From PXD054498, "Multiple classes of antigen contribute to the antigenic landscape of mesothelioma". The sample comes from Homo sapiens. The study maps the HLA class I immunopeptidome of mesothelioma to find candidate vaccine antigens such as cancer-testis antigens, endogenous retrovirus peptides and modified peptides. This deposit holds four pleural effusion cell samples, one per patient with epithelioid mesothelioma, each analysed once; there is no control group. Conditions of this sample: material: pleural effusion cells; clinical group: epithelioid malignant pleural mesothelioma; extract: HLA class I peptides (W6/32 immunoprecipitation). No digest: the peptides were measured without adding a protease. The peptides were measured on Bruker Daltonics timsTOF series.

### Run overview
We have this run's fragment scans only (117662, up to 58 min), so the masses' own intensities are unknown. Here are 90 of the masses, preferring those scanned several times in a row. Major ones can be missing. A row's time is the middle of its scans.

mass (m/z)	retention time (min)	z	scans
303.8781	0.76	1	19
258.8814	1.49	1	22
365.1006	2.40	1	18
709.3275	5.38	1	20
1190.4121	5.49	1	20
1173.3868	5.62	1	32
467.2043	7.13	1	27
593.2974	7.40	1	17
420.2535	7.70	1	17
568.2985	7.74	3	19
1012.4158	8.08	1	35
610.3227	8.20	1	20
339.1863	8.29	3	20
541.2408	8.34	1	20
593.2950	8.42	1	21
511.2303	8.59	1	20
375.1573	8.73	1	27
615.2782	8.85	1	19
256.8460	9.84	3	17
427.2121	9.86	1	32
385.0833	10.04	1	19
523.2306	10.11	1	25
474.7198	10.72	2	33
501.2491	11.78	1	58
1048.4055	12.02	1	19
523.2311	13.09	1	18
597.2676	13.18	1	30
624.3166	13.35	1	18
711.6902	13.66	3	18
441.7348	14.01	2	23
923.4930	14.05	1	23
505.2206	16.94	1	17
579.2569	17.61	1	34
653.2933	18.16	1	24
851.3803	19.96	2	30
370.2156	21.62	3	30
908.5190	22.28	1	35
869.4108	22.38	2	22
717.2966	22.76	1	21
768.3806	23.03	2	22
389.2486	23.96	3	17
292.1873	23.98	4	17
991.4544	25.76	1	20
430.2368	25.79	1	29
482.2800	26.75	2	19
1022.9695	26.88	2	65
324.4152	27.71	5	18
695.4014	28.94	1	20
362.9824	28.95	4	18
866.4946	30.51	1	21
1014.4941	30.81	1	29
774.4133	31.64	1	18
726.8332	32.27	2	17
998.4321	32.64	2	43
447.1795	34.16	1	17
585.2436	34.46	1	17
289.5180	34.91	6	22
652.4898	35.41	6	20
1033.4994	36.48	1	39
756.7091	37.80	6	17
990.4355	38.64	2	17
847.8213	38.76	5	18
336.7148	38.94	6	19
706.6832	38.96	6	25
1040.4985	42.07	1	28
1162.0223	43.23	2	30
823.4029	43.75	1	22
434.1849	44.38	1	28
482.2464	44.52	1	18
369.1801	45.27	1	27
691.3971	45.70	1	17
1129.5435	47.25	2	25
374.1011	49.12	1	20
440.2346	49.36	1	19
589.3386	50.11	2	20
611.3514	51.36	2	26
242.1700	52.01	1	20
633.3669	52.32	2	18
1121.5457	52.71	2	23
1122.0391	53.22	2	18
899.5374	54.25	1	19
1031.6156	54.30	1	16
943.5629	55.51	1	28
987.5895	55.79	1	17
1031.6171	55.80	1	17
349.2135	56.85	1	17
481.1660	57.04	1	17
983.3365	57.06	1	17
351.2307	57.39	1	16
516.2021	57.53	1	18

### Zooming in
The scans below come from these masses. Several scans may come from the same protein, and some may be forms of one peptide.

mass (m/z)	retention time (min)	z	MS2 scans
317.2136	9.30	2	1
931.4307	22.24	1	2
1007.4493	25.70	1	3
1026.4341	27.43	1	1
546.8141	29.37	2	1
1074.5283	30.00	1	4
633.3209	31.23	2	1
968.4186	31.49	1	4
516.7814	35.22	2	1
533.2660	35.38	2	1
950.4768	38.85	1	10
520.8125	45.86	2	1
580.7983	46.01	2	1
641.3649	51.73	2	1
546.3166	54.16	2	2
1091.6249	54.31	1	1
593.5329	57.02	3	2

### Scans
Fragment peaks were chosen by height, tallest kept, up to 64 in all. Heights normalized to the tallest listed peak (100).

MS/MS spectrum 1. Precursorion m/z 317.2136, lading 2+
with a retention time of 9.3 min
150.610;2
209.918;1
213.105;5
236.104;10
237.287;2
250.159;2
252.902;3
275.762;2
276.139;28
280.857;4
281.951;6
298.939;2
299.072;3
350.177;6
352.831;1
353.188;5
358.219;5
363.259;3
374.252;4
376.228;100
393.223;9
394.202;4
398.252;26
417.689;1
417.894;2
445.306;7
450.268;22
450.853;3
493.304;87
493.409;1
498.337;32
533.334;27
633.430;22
Best hit: none found

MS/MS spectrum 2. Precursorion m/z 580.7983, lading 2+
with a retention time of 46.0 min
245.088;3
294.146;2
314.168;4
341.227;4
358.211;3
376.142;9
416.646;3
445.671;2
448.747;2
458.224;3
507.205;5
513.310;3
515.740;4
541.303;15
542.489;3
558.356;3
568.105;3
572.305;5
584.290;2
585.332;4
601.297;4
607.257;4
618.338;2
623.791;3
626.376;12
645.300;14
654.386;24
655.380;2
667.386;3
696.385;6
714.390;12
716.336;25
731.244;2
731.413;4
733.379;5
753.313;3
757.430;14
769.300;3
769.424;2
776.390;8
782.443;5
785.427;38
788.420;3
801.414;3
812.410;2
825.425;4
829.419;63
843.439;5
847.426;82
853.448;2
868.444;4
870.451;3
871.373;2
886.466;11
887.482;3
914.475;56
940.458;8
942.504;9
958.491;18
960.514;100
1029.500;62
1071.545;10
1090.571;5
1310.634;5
Best hit: AEIARLMEDL (confidence 0.99)
Marked peaks: b3 at 314.168, int. IAR at 341.227, y4 at 507.205, a5 at 513.310, b5 at 541.303, b6 at 654.386, b6 iso1 at 655.380, a7 at 757.430, y6 at 776.390, b7 at 785.427, y7-H2O at 829.419, y7 at 847.426, a8 at 886.466, a8 iso1 at 887.482, b8 at 914.475, y8-H2O at 942.504, y8 at 960.514, b9 at 1029.500, y9-H2O at 1071.545

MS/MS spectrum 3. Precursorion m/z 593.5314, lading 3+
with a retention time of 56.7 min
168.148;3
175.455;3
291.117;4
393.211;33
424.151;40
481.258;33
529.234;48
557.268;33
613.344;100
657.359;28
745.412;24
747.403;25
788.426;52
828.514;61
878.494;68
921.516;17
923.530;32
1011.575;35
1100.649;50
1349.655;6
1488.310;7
Best hit: not identified

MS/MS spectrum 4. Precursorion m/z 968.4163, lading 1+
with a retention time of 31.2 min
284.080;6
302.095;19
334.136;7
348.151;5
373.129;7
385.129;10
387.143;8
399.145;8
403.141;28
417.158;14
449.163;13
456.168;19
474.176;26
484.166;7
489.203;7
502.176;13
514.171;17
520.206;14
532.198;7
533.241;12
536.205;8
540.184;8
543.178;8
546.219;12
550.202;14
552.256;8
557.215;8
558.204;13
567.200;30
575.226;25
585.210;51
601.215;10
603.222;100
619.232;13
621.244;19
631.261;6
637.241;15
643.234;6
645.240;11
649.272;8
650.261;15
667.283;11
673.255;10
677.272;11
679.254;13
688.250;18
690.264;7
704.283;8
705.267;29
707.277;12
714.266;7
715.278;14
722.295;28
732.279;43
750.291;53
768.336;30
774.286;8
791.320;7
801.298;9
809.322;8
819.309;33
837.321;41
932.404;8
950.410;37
Best hit: AETDGEFSL (confidence 0.99)
Marked peaks: int. DGE at 302.095, int. GEF at 334.136, b4-H2O at 399.145, int. ETDG at 403.141, b4 at 417.158, int. DGEF at 449.163, b5-H2O at 456.168, b5 at 474.176, y5 at 552.256, a6 at 575.226, b6-H2O at 585.210, b6 at 603.222, y6-H2O at 649.272, y6 at 667.283, a7 at 722.295, b7-H2O at 732.279, b7 at 750.291, y7 at 768.336, a8 at 809.322, b8-H2O at 819.309, b8 at 837.321, precursor-H2O at 950.410

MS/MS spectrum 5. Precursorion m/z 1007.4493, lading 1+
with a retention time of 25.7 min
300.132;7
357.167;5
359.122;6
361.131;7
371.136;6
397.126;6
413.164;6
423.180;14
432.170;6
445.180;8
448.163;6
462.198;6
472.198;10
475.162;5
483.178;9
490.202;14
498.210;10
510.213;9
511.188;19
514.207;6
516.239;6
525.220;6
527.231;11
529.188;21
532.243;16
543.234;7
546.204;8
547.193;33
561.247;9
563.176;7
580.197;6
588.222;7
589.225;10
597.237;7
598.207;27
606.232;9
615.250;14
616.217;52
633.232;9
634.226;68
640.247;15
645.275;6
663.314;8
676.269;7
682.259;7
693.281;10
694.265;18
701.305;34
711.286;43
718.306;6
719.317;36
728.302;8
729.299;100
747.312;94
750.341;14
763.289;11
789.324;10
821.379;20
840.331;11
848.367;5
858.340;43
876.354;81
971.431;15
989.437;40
Best hit: GEASSDSIEL (confidence 0.99)
Marked peaks: int. ASSD at 361.131, b5 at 432.170, b6-H2O at 529.188, b6 at 547.193, a7 at 606.232, b7-H2O at 616.217, b7 at 634.226, y6 at 663.314, a8 at 719.317, b8-H2O at 729.299, b8 at 747.312, y7 at 750.341, y8 at 821.379, a9 at 848.367, b9-H2O at 858.340, b9 at 876.354, precursor-H2O at 989.437

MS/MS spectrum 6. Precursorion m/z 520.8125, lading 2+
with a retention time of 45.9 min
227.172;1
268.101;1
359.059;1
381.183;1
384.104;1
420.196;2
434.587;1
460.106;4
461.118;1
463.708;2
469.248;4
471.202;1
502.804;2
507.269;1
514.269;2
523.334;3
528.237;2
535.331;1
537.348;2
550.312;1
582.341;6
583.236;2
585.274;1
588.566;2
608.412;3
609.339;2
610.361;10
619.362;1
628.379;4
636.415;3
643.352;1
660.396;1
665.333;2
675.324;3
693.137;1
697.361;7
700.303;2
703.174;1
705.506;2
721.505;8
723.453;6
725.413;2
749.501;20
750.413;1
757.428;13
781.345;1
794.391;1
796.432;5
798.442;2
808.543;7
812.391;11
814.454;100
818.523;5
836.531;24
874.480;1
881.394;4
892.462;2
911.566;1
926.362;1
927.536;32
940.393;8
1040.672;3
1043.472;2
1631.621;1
Best hit: LLGPRVLSW (confidence 0.99)
Marked peaks: b2 at 227.172, b5 at 537.348, a6 at 608.412, b6 at 636.415, y5-NH3 at 643.352, a7 at 721.505, b7 at 749.501, y6 at 757.428, a8 at 808.543, y7 at 814.454, b8-H2O at 818.523, b8 at 836.531, y8 at 927.536

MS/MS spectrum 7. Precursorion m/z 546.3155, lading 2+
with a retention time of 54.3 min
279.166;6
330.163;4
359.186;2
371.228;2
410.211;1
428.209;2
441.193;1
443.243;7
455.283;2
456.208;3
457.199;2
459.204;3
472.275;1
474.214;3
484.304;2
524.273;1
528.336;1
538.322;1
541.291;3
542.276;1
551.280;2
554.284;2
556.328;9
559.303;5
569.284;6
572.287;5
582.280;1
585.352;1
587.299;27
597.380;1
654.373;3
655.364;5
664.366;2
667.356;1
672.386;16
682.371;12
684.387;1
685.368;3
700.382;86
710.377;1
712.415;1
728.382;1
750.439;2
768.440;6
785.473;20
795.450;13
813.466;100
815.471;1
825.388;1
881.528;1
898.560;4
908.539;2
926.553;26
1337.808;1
Best hit: KETDLLILF (confidence 0.98)
Marked peaks: y2 at 279.166, int. TDL at 330.163, b3 at 359.186, int. TDLL at 443.243, int. DLLI at 455.283, b4-H2O at 456.208, b4-NH3 at 457.199, int. ETDL at 459.204, b4 at 474.214, a5 at 559.303, b5-H2O at 569.284, b5 at 587.299, a6 at 672.386, b6-H2O at 682.371, b6 at 700.382, a7 at 785.473, b7-H2O at 795.450, b7 at 813.466, a8 at 898.560, b8-H2O at 908.539, b8 at 926.553

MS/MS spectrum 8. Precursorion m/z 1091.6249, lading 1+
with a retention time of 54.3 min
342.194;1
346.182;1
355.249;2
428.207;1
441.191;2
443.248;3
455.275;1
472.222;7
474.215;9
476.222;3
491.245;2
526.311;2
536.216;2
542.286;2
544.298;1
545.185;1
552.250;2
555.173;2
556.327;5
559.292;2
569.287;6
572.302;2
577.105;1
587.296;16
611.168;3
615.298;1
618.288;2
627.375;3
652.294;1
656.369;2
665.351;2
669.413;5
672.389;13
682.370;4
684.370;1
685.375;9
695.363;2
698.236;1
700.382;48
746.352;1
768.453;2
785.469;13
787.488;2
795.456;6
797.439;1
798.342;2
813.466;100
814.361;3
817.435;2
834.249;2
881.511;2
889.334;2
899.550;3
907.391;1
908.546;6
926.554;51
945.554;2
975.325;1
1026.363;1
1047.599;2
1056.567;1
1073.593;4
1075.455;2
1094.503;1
The same neutral mass as scan 7, in a different charge state and at about the same time. Recurring here: that scan's b4, b5, b6, b7 and b8.
Best hit: KETDLLILF (confidence 0.99)
Marked peaks: int. DLL at 342.194, int. TDLL at 443.248, b4 at 474.215, b5-H2O at 569.287, b5 at 587.296, a6 at 672.389, b6-H2O at 682.370, b6 at 700.382, a7 at 785.469, b7-H2O at 795.456, b7 at 813.466, b8-H2O at 908.546, b8 at 926.554

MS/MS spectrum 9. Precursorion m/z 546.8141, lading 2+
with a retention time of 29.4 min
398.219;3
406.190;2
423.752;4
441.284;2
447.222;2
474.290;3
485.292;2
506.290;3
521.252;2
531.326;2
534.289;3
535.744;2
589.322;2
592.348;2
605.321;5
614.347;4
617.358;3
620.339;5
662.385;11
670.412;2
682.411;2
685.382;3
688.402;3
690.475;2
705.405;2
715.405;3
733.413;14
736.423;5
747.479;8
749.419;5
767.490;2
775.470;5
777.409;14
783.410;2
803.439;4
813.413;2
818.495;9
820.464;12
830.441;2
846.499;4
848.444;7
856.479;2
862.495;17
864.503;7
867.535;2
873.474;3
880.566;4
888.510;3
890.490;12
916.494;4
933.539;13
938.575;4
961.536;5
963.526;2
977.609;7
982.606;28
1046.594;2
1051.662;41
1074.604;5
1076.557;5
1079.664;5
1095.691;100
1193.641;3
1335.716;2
Best hit: DLKKEYLAL (confidence 0.90)
Marked peaks: y7-H2O 2+ at 423.752, b4 at 485.292, b5 at 614.347, y6 at 736.423, a6 at 749.419, b6 at 777.409, y7-H2O at 846.499, a7 at 862.495, y7 at 864.503, b7-NH3 at 873.474, b7 at 890.490, a8 at 933.539, b8 at 961.536, y8 at 977.609

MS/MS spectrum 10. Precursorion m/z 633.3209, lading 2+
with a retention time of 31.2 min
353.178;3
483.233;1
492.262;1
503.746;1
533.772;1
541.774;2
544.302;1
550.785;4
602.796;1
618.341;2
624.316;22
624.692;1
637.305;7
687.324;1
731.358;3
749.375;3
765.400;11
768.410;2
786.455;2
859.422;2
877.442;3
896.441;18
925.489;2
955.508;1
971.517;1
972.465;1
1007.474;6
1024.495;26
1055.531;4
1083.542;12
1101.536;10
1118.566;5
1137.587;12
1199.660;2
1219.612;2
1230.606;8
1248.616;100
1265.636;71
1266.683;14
Best hit: QLQMKRWEF (confidence 0.99)
Marked peaks: b3-NH3 at 353.178, b4-H2O at 483.233, y7-H2O 2+ at 503.746, b8-H2O 2+ at 541.774, int. QMKR at 544.302, b8 2+ at 550.785, precursor-H2O 2+ at 624.316, y4 at 637.305, y5 at 765.400, b6-NH3 at 768.410, y6 at 896.441, b7 at 971.517, y7-NH3 at 1007.474, y7 at 1024.495, b8-NH3 at 1083.542, y8 at 1137.587, precursor at 1265.636

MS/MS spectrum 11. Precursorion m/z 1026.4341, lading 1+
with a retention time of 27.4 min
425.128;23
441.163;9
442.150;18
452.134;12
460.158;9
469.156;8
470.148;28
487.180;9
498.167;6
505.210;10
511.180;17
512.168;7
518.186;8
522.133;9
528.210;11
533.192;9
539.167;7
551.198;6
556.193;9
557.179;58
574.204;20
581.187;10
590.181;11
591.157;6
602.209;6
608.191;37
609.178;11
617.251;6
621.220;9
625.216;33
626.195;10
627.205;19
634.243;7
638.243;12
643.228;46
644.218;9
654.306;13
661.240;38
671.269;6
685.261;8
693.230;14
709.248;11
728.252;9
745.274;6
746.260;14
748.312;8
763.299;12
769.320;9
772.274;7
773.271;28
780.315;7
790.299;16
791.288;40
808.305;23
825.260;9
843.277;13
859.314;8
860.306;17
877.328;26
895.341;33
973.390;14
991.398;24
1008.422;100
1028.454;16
Best hit: QEDNSSFSL (confidence 0.99)
Marked peaks: b4-H2O at 469.156, b4-NH3 at 470.148, b4 at 487.180, b5-H2O at 556.193, b5-NH3 at 557.179, b5 at 574.204, b6-H2O at 643.228, b6-NH3 at 644.218, y6 at 654.306, b6 at 661.240, y7 at 769.320, a7 at 780.315, b7-H2O at 790.299, b7-NH3 at 791.288, b7 at 808.305, b8-H2O at 877.328, b8 at 895.341, precursor-H2O at 1008.422

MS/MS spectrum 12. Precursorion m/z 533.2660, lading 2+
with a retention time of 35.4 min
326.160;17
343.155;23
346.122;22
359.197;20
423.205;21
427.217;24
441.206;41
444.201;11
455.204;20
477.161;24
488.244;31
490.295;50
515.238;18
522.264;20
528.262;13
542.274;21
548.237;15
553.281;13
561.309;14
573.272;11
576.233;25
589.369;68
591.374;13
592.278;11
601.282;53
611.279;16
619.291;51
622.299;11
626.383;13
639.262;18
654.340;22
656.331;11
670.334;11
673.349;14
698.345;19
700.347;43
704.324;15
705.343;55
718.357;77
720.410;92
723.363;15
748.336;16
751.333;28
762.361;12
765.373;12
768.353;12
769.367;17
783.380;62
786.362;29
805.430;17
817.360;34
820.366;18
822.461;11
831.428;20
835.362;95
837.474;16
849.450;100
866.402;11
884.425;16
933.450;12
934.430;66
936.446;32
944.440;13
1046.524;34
Best hit: SEEMVKMVL (confidence 0.99)
Marked peaks: b3 at 346.122, b4 at 477.161, int. EMVK at 488.244, a5 at 548.237, b5 at 576.233, y5 at 589.369, b6 at 704.324, y6 at 720.410, b7 at 835.362, y7 at 849.450, b8 at 934.430

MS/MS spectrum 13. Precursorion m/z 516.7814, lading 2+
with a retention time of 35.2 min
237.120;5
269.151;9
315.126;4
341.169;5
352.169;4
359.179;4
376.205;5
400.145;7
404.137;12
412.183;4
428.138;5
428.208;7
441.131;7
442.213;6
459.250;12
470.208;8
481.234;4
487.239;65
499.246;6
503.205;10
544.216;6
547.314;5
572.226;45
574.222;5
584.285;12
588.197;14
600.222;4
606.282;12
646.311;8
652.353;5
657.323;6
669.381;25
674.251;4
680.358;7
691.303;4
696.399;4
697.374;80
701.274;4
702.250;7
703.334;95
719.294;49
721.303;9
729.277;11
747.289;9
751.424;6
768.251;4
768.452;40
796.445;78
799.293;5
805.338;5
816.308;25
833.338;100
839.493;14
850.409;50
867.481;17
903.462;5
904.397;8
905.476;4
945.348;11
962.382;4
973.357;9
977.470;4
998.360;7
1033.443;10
Best hit: RMAQPIVAF (confidence 0.99)
Marked peaks: y2 at 237.120, b3-H2O at 341.169, b3 at 359.179, a4 at 459.250, b4-NH3 at 470.208, b4 at 487.239, b5 at 584.285, a6 at 669.381, b6-NH3 at 680.358, b6 at 697.374, a7 at 768.452, b7 at 796.445, a8 at 839.493, b8 at 867.481

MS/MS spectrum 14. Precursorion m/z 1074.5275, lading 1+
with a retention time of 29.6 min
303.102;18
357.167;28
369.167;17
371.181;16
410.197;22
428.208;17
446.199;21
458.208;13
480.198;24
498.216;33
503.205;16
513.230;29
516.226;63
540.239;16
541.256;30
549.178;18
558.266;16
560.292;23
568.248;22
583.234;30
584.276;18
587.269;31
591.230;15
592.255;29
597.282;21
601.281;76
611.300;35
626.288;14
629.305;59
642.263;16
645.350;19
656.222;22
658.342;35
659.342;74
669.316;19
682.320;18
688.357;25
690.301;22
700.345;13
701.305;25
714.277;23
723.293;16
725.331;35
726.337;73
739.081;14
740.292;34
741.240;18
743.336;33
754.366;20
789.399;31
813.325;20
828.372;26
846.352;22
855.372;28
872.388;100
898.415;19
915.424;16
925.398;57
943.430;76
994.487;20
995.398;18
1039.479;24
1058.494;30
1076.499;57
Best hit: GEVTEINEAL (confidence 0.98)
Marked peaks: y4-H2O at 428.208, b5-H2O at 498.216, b5 at 516.226, b6-H2O at 611.300, b6 at 629.305, y6 at 688.357, b7-H2O at 725.331, b7-NH3 at 726.337, b7 at 743.336, y7 at 789.399, b8-NH3 at 855.372, b8 at 872.388, a9 at 915.424, b9-H2O at 925.398, b9 at 943.430

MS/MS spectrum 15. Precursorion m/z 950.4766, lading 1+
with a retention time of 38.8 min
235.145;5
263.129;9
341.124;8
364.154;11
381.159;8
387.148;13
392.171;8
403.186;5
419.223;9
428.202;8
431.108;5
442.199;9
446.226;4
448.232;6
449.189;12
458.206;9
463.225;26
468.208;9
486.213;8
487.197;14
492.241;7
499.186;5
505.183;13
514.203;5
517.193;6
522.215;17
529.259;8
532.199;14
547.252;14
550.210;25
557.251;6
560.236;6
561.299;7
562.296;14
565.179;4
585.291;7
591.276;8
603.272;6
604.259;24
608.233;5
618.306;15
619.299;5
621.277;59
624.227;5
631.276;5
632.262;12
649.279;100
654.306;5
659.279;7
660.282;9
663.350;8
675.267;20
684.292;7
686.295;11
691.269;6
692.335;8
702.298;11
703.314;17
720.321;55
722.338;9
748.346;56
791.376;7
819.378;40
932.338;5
Best hit: GEAEYVVAL (confidence 0.99)
Marked peaks: b4 at 387.148, a5 at 522.215, b5-H2O at 532.199, b5 at 550.210, a6 at 621.277, b6 at 649.279, b7 at 748.346, a8 at 791.376, b8 at 819.378

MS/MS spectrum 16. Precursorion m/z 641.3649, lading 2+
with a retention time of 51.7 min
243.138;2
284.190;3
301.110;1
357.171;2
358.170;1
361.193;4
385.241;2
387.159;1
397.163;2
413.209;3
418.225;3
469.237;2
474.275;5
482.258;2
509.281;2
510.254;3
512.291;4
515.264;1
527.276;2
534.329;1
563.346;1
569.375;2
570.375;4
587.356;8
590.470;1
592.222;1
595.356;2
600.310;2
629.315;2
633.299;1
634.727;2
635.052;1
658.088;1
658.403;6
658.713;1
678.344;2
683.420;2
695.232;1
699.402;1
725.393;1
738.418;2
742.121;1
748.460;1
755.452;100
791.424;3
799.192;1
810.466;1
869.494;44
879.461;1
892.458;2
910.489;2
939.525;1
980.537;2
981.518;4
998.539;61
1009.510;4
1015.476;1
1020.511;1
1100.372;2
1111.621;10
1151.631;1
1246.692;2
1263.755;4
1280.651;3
Best hit: GLIENPALLRW (confidence 0.99)
Marked peaks: b3 at 284.190, int. IEN at 357.171, y2 at 361.193, y3 at 474.275, b5-H2O at 509.281, b5-NH3 at 510.254, b5 at 527.276, y4 at 587.356, y5 at 658.403, b7-NH3 at 678.344, y6-NH3 at 738.418, y6 at 755.452, b8-NH3 at 791.424, y7 at 869.494, y8-H2O at 980.537, y8-NH3 at 981.518, y8 at 998.539, y9 at 1111.621

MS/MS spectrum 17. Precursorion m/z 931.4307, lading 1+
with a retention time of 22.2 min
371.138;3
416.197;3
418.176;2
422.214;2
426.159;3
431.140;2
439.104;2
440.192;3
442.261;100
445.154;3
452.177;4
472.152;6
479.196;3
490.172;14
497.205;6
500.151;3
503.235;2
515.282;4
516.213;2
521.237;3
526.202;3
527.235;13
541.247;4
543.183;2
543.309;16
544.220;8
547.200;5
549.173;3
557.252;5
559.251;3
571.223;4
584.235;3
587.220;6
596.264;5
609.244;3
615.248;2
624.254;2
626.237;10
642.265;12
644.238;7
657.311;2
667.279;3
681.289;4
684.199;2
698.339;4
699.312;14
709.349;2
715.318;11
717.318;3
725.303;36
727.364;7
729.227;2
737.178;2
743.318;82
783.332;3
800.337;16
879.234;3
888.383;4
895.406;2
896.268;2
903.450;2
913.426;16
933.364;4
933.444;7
Best hit: GESDTPGVGL (confidence 0.99)
Marked peaks: y5 at 442.261, b5-H2O at 472.152, b5 at 490.172, y6 at 543.309, b6 at 587.220, b7-H2O at 626.237, b7 at 644.238, a8 at 715.318, b8-H2O at 725.303, y8-H2O at 727.364, b8 at 743.318, b9 at 800.337, precursor-H2O at 913.426

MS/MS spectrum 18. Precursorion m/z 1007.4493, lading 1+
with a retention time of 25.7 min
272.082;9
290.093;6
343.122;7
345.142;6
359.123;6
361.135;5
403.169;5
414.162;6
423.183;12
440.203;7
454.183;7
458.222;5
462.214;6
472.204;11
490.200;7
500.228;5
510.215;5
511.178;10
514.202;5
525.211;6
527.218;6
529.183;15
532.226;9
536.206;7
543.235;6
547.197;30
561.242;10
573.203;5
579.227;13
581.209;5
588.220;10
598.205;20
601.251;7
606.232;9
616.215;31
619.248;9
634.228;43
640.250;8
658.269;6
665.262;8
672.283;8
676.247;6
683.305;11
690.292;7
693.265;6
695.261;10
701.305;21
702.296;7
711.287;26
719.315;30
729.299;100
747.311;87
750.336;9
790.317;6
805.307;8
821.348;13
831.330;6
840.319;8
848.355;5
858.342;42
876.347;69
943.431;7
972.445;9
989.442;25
Same precursor as scan 5 and at about the same time. Recurring here: scan 5's b6, b7, b8, b9 and y7.
Best hit: GEASSDSIEL (confidence 0.99)
Marked peaks: int. SSD-H2O at 272.082, int. SSD at 290.093, b4 at 345.142, int. ASSD at 361.135, b5-H2O at 414.162, b6-H2O at 529.183, b6 at 547.197, a7 at 606.232, b7-H2O at 616.215, b7 at 634.228, a8 at 719.315, b8-H2O at 729.299, b8 at 747.311, y7 at 750.336, a9 at 848.355, b9-H2O at 858.342, b9 at 876.347, precursor-H2O at 989.442

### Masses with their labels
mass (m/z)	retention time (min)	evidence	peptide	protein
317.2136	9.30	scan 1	no label	-
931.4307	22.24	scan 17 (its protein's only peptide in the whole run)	GESDTPGVGL	PLEKHG4 (rests on one peptide)
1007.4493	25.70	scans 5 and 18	GEASSDSIEL	TBC1D2
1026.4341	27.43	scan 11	QEDNSSFSL	INTS3
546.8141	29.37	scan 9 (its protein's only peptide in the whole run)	DLKKEYLAL	LARP7 (rests on one peptide)
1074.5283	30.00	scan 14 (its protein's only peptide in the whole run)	GEVTEINEAL	GCSH (rests on one peptide)
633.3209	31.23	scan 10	QLQMKRWEF	TBC1D2
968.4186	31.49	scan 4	AETDGEFSL	AQR
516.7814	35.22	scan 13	RMAQPIVAF	AQR
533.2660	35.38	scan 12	SEEMVKMVL	INTS3
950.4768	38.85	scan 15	GEAEYVVAL	AQR
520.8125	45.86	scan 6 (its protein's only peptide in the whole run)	LLGPRVLSW	MRPS24 (rests on one peptide)
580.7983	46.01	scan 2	AEIARLMEDL	S100A6
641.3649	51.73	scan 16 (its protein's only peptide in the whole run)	GLIENPALLRW	NDUFB4 (rests on one peptide)
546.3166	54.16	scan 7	KETDLLILF	SSB
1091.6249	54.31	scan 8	KETDLLILF	SSB
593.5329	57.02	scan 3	no label	-

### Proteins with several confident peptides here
- Scans 4, 13 and 15: 3 peptides of RNA helicase aquarius (AQR, O60306). These scans cover residues 132-140, 509-517 and 1202-1210 of its 1485 residues.
- Scans 5, 10 and 18: 2 peptides of TBC1 domain family member 2A (TBC1D2, Q9BYX2). These scans cover residues 136-144 and 545-554 of its 928 residues.
- Scans 11 and 12: 2 peptides of Integrator complex subunit 3 (INTS3, Q68E01). These scans cover residues 664-672 and 854-862 of its 1043 residues.